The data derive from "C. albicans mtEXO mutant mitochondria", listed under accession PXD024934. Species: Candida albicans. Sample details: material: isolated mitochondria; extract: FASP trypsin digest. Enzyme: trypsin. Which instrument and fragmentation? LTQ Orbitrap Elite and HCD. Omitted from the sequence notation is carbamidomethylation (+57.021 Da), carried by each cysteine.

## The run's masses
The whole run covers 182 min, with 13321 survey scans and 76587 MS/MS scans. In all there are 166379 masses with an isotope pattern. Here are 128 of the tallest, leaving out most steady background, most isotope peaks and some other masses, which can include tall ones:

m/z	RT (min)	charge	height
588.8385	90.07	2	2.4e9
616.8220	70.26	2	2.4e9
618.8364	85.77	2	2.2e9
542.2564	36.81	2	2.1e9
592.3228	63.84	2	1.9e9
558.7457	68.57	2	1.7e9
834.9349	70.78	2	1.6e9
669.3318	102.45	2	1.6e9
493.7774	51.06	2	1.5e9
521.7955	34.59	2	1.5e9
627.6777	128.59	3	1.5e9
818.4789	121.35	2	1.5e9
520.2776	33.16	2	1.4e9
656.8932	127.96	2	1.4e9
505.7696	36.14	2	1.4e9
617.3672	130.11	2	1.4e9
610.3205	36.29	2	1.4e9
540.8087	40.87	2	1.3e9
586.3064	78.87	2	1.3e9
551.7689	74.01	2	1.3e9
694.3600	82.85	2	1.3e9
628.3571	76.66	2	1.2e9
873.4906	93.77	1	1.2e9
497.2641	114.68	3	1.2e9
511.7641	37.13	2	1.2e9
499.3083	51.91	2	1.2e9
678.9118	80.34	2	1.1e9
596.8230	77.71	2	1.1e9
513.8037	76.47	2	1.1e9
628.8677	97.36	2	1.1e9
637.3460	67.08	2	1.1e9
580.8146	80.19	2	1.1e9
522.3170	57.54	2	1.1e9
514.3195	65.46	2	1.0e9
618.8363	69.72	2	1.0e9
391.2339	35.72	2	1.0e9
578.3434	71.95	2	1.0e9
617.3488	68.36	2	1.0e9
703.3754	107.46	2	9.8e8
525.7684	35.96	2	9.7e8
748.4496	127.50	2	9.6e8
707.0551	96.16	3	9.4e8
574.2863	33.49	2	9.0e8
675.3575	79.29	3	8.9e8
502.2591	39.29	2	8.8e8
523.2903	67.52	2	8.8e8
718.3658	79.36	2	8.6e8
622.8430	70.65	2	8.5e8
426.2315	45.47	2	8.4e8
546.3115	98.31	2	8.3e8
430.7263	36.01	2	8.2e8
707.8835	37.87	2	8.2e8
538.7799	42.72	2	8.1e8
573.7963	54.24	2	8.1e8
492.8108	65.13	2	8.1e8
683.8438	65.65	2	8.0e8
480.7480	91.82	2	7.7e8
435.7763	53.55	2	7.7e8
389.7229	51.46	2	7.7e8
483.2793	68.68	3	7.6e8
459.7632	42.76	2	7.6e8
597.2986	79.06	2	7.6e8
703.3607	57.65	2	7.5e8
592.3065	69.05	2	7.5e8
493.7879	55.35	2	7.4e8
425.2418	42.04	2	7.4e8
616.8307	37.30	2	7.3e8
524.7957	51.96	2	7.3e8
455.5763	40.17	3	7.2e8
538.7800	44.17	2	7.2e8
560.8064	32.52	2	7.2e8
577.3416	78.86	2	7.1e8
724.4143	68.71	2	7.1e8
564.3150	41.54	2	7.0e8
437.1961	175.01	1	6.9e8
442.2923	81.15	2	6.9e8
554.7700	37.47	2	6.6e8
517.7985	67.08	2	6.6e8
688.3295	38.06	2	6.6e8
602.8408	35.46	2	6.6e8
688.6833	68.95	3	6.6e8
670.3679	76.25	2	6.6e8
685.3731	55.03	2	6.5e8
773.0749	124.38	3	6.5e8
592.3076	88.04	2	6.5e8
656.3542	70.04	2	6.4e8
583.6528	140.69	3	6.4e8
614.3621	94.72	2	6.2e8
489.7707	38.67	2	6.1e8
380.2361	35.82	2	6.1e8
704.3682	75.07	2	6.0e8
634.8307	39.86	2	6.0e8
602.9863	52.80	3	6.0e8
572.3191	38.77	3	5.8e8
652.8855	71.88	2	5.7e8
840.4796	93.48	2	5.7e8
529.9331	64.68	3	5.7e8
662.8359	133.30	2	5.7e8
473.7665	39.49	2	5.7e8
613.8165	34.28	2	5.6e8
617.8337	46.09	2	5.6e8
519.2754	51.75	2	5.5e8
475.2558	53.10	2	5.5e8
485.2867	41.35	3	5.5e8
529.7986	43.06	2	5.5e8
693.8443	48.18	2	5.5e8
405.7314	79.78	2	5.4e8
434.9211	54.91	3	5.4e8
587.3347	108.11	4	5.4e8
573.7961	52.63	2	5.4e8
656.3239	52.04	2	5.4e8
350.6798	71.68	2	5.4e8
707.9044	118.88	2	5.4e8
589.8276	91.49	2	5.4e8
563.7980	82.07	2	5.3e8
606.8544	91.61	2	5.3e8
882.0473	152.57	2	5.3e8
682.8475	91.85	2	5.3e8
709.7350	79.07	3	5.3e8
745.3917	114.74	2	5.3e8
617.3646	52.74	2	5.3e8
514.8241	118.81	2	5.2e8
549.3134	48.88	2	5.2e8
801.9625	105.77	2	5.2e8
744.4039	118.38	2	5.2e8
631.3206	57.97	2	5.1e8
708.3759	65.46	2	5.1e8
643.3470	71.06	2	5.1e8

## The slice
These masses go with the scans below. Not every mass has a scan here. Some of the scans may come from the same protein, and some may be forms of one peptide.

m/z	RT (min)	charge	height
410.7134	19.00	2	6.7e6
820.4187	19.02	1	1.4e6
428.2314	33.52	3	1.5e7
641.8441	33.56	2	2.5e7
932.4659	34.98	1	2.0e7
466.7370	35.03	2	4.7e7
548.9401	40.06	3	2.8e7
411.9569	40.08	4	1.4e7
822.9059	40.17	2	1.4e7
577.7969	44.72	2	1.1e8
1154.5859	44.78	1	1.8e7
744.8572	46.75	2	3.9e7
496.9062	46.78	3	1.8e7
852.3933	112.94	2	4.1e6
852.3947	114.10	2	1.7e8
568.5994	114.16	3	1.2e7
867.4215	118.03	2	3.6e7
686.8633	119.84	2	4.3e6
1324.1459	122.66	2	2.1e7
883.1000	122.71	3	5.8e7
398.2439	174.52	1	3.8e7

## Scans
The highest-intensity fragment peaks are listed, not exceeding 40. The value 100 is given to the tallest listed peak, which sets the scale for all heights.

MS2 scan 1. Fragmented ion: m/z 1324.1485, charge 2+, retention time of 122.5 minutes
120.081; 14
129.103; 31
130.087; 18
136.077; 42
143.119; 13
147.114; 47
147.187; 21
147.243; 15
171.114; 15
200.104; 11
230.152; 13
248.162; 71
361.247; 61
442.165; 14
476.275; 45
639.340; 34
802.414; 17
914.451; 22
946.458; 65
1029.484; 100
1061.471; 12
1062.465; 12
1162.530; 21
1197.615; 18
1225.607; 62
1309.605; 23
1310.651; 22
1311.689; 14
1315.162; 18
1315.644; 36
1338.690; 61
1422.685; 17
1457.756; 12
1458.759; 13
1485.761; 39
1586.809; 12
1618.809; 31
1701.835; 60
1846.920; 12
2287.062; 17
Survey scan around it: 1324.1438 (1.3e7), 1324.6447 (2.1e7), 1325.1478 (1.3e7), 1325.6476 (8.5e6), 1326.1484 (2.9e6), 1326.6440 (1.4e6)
Best candidate: GLAQQMERDPVLFTDGSYYDLTK
Confidence: 99%
Fragment annotation: 120.081 Imm-F; 129.103 y(1)-H2O; 130.087 y(1)-NH3; 136.077 Imm-Y; 143.119 a(2); 147.114 y(1); 171.114 b(2); 200.104 int. AQ; 230.152 y(2)-H2O; 248.162 y(2); 361.247 y(3); 442.165 int. YYD; 476.275 y(4); 639.340 y(5); 914.451 b(8); 946.458 y(8); 1029.484 b(9); 1162.530 y(10); 1197.615 a(11); 1225.607 b(11); 1309.605 y(11); 1315.644 prec-NH3(2+); 1338.690 b(12); 1422.685 y(12); 1457.756 a(13); 1458.759 a(13) 13C; 1485.761 b(13); 1586.809 b(14); 1618.809 y(14); 1701.835 b(15); 2287.062 b(20)

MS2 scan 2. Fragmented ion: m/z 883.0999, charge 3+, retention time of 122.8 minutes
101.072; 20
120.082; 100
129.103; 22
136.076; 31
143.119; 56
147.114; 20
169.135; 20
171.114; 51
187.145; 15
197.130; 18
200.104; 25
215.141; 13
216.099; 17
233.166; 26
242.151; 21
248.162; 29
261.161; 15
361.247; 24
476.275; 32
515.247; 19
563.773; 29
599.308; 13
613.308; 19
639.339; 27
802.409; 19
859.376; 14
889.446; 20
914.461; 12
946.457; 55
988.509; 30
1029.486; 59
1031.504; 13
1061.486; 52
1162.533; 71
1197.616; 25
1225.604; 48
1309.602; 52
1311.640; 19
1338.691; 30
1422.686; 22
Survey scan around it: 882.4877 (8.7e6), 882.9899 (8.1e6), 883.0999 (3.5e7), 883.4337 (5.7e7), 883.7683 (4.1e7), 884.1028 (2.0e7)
The same neutral mass as scan 1, at another charge and at about the same time. Shared peaks include scan 1's y(2), y(3), y(4), y(5), y(8), y(10), y(11) and y(12).
Best candidate: GLAQQMERDPVLFTDGSYYDLTK
Confidence: 99%
Fragment annotation: 101.072 Imm-Q; 120.082 Imm-F; 129.103 y(1)-H2O; 136.076 Imm-Y; 143.119 a(2); 147.114 y(1); 169.135 int. PV-CO; 171.114 b(2); 187.145 int. LT-CO; 197.130 int. PV; 200.104 int. AQ; 215.141 int. LT; 233.166 int. LF-CO; 242.151 b(3); 248.162 y(2); 261.161 int. LF; 361.247 y(3); 476.275 y(4); 515.247 b(9)(2+); 563.773 b(10)(2+); 613.308 b(11)(2+); 639.339 y(5); 802.409 y(6); 914.461 b(8); 946.457 y(8); 1029.486 b(9); 1061.486 y(9); 1162.533 y(10); 1197.616 a(11); 1225.604 b(11); 1309.602 y(11); 1338.691 b(12); 1422.686 y(12)

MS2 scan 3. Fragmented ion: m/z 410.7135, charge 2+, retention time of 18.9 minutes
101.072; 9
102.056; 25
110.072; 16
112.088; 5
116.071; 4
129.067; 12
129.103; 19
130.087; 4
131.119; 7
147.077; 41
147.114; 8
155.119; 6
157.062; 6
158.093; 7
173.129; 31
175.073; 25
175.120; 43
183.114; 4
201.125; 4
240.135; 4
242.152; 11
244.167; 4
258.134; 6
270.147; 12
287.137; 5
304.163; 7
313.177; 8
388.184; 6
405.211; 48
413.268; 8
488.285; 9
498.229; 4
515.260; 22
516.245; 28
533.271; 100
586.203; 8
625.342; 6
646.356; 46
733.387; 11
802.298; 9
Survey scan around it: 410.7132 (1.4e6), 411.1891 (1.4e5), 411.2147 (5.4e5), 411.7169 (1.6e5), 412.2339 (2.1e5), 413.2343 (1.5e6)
Best candidate: SSIQTER
Confidence: 99%
Fragment annotation: 101.072 Imm-Q; 102.056 Imm-E; 112.088 Imm-R-NH3; 147.077 a(2); 157.062 b(2)-H2O; 158.093 y(1)-NH3; 173.129 int. SI-CO; 175.073 b(2); 175.120 y(1); 183.114 int. SI-H2O; 201.125 int. SI; 242.152 int. IQ; 258.134 y(4)-H2O(2+); 270.147 b(3)-H2O; 287.137 y(2)-NH3; 304.163 y(2); 388.184 y(3)-NH3; 405.211 y(3); 515.260 y(4)-H2O; 516.245 y(4)-NH3; 533.271 y(4); 646.356 y(5); 733.387 y(6)

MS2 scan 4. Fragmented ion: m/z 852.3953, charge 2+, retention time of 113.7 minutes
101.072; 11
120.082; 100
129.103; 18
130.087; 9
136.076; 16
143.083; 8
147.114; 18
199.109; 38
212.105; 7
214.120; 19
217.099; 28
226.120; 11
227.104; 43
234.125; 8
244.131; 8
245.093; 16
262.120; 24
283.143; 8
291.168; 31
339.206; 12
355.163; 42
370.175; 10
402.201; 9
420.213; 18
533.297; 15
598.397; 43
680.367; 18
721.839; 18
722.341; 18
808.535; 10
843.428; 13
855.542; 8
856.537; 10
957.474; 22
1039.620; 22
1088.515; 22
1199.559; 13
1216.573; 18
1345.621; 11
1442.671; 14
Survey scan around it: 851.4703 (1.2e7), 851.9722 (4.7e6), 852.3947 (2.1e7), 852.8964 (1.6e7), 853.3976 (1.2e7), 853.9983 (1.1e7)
Best candidate: FNPEQMNYFLEGSK
Confidence: 99%
Fragment annotation: 101.072 Imm-Q; 120.082 Imm-F; 129.103 y(1)-H2O; 130.087 y(1)-NH3; 136.076 Imm-Y; 147.114 y(1); 199.109 int. PE-CO; 212.105 int. NP; 227.104 int. PE; 234.125 a(2); 245.093 b(2)-NH3; 262.120 b(2); 291.168 y(3); 355.163 int. PEQ; 402.201 y(4)-H2O; 420.213 y(4); 533.297 y(5); 680.367 y(6); 721.839 y(12)(2+); 722.341 y(12)(2+) 13C; 843.428 y(7); 957.474 y(8); 1088.515 y(9); 1199.559 y(10)-NH3; 1216.573 y(10); 1345.621 y(11); 1442.671 y(12)

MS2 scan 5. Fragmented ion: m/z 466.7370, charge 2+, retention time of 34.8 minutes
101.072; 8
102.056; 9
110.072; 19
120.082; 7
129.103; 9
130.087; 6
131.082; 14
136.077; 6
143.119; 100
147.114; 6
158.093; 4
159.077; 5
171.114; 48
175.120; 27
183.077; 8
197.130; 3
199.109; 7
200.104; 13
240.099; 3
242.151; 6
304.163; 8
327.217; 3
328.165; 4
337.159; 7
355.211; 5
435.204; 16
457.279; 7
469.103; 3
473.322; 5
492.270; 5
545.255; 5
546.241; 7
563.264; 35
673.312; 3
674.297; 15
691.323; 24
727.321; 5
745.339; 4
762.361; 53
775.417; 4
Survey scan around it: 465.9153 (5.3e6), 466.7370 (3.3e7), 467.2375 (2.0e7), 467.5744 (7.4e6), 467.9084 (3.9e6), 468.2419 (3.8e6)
Best candidate: GLAQQMER
Confidence: 99%
Fragment annotation: 101.072 Imm-Q; 102.056 Imm-E; 143.119 a(2); 158.093 y(1)-NH3; 171.114 b(2); 175.120 y(1); 200.104 int. AQ; 242.151 b(3); 304.163 y(2); 328.165 int. AQQ; 337.159 y(5)-H2O(2+); 435.204 y(3); 545.255 y(4)-H2O; 546.241 y(4)-NH3; 563.264 y(4); 673.312 y(5)-H2O; 674.297 y(5)-NH3; 691.323 y(5); 745.339 y(6)-NH3; 762.361 y(6)

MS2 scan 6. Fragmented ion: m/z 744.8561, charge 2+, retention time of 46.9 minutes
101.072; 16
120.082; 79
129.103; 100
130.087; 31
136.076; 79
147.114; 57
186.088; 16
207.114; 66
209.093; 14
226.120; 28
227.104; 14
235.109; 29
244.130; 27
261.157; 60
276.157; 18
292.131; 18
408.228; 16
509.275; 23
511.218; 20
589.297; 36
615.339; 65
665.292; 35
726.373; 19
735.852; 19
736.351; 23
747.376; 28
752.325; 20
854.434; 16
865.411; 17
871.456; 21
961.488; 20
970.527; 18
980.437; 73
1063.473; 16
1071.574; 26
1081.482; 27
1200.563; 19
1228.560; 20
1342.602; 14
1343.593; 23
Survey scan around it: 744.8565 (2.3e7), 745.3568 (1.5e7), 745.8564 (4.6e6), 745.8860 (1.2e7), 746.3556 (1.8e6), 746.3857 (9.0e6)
Best candidate: YRETDSIDTFNK
Confidence: 99%
Fragment annotation: 120.082 Imm-F; 129.103 y(1)-H2O; 130.087 y(1)-NH3; 136.076 Imm-Y; 147.114 y(1); 244.130 y(2)-NH3; 261.157 y(2); 408.228 y(3); 509.275 y(4); 665.292 b(5); 735.852 prec-H2O(2+); 736.351 prec-H2O(2+) 13C; 752.325 b(6); 865.411 b(7); 980.437 b(8); 1063.473 b(9)-H2O; 1081.482 b(9); 1200.563 a(10); 1228.560 b(10); 1342.602 b(11)

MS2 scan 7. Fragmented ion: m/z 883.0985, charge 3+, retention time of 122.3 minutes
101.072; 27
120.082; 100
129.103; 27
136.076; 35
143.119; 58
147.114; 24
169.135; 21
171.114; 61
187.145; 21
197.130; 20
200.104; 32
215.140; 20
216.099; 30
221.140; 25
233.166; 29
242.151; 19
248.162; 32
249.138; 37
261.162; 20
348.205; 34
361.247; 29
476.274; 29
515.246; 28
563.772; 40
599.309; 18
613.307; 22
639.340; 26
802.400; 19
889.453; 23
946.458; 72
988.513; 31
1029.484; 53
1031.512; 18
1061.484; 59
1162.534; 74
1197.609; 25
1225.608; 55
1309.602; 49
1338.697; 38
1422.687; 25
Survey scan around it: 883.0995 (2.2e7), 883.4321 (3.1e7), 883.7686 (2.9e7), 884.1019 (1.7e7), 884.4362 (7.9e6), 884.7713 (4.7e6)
Same precursor as scan 2. Recurring here: scan 2's y(4), y(5), y(6), y(8), y(9), y(10), y(11) and y(12).
Best candidate: GLAQQMERDPVLFTDGSYYDLTK
Confidence: 99%
Fragment annotation: 101.072 Imm-Q; 120.082 Imm-F; 129.103 y(1)-H2O; 136.076 Imm-Y; 143.119 a(2); 147.114 y(1); 169.135 int. PV-CO; 171.114 b(2); 187.145 int. LT-CO; 197.130 int. PV; 200.104 int. AQ; 215.140 int. LT; 233.166 int. LF-CO; 242.151 b(3); 248.162 y(2); 261.162 int. LF; 361.247 y(3); 476.274 y(4); 515.246 b(9)(2+); 563.772 b(10)(2+); 613.307 b(11)(2+); 639.340 y(5); 802.400 y(6); 946.458 y(8); 1029.484 b(9); 1061.484 y(9); 1162.534 y(10); 1197.609 a(11); 1225.608 b(11); 1309.602 y(11); 1338.697 b(12); 1422.687 y(12)

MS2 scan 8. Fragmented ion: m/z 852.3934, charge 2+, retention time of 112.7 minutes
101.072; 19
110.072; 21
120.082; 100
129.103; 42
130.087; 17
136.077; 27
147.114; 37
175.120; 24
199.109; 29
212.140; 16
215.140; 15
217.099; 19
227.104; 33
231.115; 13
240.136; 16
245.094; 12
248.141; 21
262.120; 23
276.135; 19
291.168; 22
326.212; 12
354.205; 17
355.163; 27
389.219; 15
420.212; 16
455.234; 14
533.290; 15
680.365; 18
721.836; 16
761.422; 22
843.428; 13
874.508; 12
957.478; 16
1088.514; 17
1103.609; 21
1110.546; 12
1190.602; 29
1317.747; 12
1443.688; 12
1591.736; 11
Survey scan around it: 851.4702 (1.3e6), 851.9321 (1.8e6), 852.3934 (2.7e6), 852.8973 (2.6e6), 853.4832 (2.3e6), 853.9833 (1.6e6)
The same precursor as scan 4. Shared peaks include scan 4's y(3), y(4), y(5), y(6), y(7), y(8), y(9) and y(12)(2+).
Best candidate: FNPEQMNYFLEGSK
Confidence: 99%
Fragment annotation: 101.072 Imm-Q; 120.082 Imm-F; 129.103 y(1)-H2O; 130.087 y(1)-NH3; 136.077 Imm-Y; 147.114 y(1); 199.109 int. PE-CO; 227.104 int. PE; 245.094 b(2)-NH3; 262.120 b(2); 291.168 y(3); 355.163 int. PEQ; 420.212 y(4); 533.290 y(5); 680.365 y(6); 721.836 y(12)(2+); 843.428 y(7); 957.478 y(8); 1088.514 y(9)

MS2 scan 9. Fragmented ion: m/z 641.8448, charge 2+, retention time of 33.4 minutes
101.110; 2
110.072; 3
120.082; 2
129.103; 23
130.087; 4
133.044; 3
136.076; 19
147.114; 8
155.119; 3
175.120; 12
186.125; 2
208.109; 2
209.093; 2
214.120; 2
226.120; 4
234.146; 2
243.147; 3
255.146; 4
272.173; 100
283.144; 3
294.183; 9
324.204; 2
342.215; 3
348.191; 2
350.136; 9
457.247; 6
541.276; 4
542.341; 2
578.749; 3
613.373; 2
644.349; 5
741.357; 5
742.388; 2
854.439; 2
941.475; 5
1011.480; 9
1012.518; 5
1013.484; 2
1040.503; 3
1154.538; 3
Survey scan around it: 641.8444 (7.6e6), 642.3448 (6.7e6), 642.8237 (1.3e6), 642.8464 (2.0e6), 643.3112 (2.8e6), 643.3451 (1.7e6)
Best candidate: KNVSLAEGPDPR
Confidence: 99%
Fragment annotation: 101.110 a(1); 175.120 y(1); 186.125 int. NV-CO; 214.120 int. NV; 226.120 b(2)-NH3; 243.147 b(2); 255.146 y(2)-NH3; 272.173 y(2); 324.204 b(3)-H2O; 342.215 b(3); 541.276 y(5); 613.373 b(6); 741.357 y(7); 854.439 y(8); 941.475 y(9)

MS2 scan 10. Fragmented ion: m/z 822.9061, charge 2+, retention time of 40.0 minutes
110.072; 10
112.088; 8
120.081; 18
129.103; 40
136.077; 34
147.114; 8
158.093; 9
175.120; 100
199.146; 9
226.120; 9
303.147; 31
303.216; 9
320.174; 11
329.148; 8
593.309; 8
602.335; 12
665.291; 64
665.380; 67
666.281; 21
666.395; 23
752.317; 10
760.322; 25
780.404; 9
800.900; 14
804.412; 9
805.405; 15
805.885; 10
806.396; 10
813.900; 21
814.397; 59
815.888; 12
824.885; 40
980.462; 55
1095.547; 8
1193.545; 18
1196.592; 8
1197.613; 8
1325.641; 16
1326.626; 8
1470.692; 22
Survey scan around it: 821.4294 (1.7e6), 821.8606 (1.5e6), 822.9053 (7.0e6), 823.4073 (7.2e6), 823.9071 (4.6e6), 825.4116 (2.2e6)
Against scan 6, this peptide measures about 156.10 Da heavier. Recurring here: that scan's b(5) and b(6). Moved by the same mass: scan 6's y(1) to 303.216 (y(2) here), y(4) to 665.380 (y(5) here).
Best candidate: YRETDSIDTFNKR
Confidence: 99%
Fragment annotation: 112.088 Imm-R-NH3; 120.081 Imm-F; 136.077 Imm-Y; 158.093 y(1)-NH3; 175.120 y(1); 303.147 b(2)-NH3; 303.216 y(2); 320.174 b(2); 665.291 b(5); 665.380 y(5); 752.317 b(6); 780.404 y(6); 813.900 prec-H2O(2+); 814.397 prec-NH3(2+); 1095.547 y(9); 1196.592 y(10); 1325.641 y(11); 1470.692 b(12)

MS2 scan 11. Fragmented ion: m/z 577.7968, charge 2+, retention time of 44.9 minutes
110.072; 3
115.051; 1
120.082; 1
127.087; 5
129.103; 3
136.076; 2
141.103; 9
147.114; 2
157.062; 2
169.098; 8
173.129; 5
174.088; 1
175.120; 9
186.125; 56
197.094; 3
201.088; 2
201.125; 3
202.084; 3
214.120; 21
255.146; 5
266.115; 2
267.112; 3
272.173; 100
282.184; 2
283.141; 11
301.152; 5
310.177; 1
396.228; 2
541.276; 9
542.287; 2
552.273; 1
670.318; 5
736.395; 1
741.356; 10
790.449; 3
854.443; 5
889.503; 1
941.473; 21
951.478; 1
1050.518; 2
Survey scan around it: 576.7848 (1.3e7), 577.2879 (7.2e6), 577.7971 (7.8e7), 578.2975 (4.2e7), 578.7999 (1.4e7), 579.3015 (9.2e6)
Compared with scan 9, the neutral mass is about 128.10 Da lighter. Recurring here: scan 9's y(1), y(2), y(5), y(7), y(8) and y(9). Moved by the same mass: that scan's b(3) to 214.120 (b(2) here).
Best candidate: NVSLAEGPDPR
Confidence: 99%
Fragment annotation: 173.129 int. SL-CO; 175.120 y(1); 186.125 a(2); 197.094 b(2)-NH3; 201.088 int. AE; 201.125 int. SL; 214.120 b(2); 255.146 y(2)-NH3; 272.173 y(2); 283.141 b(3)-H2O; 301.152 b(3); 396.228 b(4)-H2O; 541.276 y(5); 670.318 y(6); 741.356 y(7); 854.443 y(8); 941.473 y(9)

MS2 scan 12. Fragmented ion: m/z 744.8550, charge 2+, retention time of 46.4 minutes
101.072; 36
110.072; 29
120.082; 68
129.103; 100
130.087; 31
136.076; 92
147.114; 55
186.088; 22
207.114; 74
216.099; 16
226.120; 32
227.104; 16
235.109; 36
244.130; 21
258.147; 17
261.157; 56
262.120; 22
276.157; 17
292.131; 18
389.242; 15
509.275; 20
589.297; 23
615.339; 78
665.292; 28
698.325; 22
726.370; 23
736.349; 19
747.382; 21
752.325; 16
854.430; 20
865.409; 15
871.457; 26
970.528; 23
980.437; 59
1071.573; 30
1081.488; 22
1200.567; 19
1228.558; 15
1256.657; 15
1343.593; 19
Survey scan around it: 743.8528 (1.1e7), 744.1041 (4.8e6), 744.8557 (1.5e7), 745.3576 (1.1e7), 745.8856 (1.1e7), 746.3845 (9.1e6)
The same precursor as scan 6. Recurring here: scan 6's b(6), b(7), b(8), b(9), b(10), y(1), y(2) and y(4).
Best candidate: YRETDSIDTFNK
Confidence: 99%
Fragment annotation: 120.082 Imm-F; 129.103 y(1)-H2O; 130.087 y(1)-NH3; 136.076 Imm-Y; 147.114 y(1); 244.130 y(2)-NH3; 261.157 y(2); 262.120 int. FN; 509.275 y(4); 665.292 b(5); 736.349 prec-NH3(2+); 752.325 b(6); 865.409 b(7); 980.437 b(8); 1081.488 b(9); 1228.558 b(10)

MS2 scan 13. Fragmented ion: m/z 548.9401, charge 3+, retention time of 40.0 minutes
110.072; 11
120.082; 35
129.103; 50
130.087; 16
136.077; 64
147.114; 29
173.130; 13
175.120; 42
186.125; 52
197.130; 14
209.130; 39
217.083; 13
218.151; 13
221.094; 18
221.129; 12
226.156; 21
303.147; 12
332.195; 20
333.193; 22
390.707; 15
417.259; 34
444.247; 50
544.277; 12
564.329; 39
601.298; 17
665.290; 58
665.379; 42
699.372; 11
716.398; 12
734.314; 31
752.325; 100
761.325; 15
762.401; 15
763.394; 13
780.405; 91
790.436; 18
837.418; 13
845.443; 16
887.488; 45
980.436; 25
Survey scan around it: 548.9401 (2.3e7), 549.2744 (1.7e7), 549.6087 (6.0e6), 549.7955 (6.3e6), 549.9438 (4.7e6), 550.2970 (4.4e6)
Same neutral mass as scan 10, at another charge and at about the same time. Shared peaks include that scan's b(5), b(6), y(1), y(5) and y(6).
Best candidate: YRETDSIDTFNKR
Confidence: 99%
Fragment annotation: 120.082 Imm-F; 136.077 Imm-Y; 175.120 y(1); 217.083 int. TD; 303.147 b(2)-NH3; 333.193 y(5)(2+); 390.707 y(6)(2+); 417.259 y(3); 564.329 y(4); 665.290 b(5); 665.379 y(5); 734.314 b(6)-H2O; 752.325 b(6); 762.401 y(6)-H2O; 780.405 y(6); 980.436 b(8)

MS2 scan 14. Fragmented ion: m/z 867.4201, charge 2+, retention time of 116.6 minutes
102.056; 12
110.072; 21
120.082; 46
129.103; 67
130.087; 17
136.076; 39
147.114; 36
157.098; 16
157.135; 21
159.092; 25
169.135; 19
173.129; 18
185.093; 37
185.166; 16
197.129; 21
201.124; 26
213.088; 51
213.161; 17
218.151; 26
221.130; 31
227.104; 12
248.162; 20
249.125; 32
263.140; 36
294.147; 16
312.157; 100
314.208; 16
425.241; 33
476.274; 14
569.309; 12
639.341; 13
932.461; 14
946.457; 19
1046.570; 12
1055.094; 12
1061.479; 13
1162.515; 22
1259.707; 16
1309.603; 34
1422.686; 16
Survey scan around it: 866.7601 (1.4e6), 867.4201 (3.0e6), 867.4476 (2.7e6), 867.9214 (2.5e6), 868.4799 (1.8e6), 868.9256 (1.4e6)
Relative to scan 7, this peptide measures about 913.45 Da lighter. The peaks in common include scan 7's y(1), y(2), y(4), y(5), y(8), y(9), y(11) and y(12). Moved by the same mass: scan 7's b(11) to 312.157 (b(3) here), b(12) to 425.241 (b(4) here).
Best candidate: DPVLFTDGSYYDLTK
Confidence: 99%
Fragment annotation: 120.082 Imm-F; 129.103 y(1)-H2O; 130.087 y(1)-NH3; 136.076 Imm-Y; 147.114 y(1); 169.135 int. PV-CO; 185.093 a(2); 185.166 int. VL-CO; 197.129 int. PV; 213.088 b(2); 213.161 int. VL; 221.130 int. FT-CO; 248.162 y(2); 249.125 int. FT; 294.147 b(3)-H2O; 312.157 b(3); 425.241 b(4); 476.274 y(4); 639.341 y(5); 946.457 y(8); 1061.479 y(9); 1309.603 y(11); 1422.686 y(12)

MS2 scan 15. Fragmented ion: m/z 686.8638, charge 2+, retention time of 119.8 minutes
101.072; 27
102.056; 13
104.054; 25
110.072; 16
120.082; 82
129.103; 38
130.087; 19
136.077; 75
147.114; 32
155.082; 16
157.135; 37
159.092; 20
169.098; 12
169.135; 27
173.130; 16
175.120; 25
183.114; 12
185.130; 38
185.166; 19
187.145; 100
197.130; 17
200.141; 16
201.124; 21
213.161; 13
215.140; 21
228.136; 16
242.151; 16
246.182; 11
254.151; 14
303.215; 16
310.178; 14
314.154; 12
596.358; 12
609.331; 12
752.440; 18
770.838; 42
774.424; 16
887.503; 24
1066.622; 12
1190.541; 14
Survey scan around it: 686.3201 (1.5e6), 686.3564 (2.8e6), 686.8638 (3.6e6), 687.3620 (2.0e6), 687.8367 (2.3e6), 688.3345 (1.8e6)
Best candidate: TIEGGYPLFTFK
Confidence: 70%
Fragment annotation: 102.056 Imm-E; 120.082 Imm-F; 129.103 y(1)-H2O; 130.087 y(1)-NH3; 136.077 Imm-Y; 147.114 y(1); 187.145 a(2); 197.130 b(2)-H2O; 215.140 b(2); 752.440 y(6)

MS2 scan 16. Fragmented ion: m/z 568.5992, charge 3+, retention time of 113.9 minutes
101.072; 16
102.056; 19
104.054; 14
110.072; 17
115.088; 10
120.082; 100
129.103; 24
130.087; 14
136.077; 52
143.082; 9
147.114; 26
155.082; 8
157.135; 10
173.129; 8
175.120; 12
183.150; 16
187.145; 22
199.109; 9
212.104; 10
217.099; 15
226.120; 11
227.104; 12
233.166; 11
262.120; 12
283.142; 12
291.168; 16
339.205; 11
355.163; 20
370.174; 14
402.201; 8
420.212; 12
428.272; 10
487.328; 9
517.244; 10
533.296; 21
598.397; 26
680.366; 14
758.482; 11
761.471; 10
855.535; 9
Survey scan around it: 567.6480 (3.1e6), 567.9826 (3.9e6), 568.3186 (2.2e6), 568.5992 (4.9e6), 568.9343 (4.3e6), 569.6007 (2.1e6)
Same neutral mass as scan 4, in a different charge state and at about the same time. The peaks in common include that scan's b(2), y(1), y(3), y(4), y(5) and y(6).
Best candidate: FNPEQMNYFLEGSK
Confidence: 90%
Fragment annotation: 101.072 Imm-Q; 102.056 Imm-E; 104.054 Imm-M; 120.082 Imm-F; 129.103 y(1)-H2O; 130.087 y(1)-NH3; 136.077 Imm-Y; 147.114 y(1); 199.109 int. PE-CO; 212.104 int. NP; 227.104 int. PE; 262.120 b(2); 291.168 y(3); 355.163 int. PEQ; 402.201 y(4)-H2O; 420.212 y(4); 533.296 y(5); 680.366 y(6)
Likely interfering peptide: SPNAFLSEPGTLIQVK [z=3] - 370.174 b(4); 487.328 y(4); 517.244 b(5); 758.482 y(7); 855.535 y(8)

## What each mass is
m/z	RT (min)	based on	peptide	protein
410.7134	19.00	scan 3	SSIQTER	POX1-3
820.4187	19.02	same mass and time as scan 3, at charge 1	SSIQTER	POX1-3
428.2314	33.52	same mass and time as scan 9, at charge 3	KNVSLAEGPDPR	POX1-3
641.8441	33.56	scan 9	KNVSLAEGPDPR	POX1-3
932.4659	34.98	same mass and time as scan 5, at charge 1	GLAQQMER	POX1-3
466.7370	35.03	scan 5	GLAQQMER	POX1-3
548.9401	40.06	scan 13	YRETDSIDTFNKR	POX1-3
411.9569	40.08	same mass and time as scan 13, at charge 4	YRETDSIDTFNKR	POX1-3
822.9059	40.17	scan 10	YRETDSIDTFNKR	POX1-3
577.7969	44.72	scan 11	NVSLAEGPDPR	POX1-3
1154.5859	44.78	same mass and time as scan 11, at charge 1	NVSLAEGPDPR	POX1-3
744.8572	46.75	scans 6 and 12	YRETDSIDTFNK	POX1-3
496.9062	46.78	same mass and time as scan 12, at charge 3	YRETDSIDTFNK	POX1-3
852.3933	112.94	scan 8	FNPEQMNYFLEGSK	POX1-3
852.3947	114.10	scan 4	FNPEQMNYFLEGSK	POX1-3
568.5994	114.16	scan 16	FNPEQMNYFLEGSK	POX1-3
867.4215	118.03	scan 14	DPVLFTDGSYYDLTK	POX1-3
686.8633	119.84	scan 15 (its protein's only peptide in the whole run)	TIEGGYPLFTFK (uncertain)	Phosphatidylglycerol phospholipase (Q59S57), if the peptide is right (rests on one peptide)
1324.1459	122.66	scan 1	GLAQQMERDPVLFTDGSYYDLTK	POX1-3
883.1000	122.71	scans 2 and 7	GLAQQMERDPVLFTDGSYYDLTK	POX1-3
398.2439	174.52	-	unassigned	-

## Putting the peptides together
- Scans 1, 2, 3, 4, 5, 6, 7, 8, 9, 10, 11, 12, 13, 14 and 16: 9 peptides of Acyl-coenzyme A oxidase (POX1-3, Q5AJD9). These scans cover residues 6-24, 29-42, 50-72 and 89-101 of its 709 residues.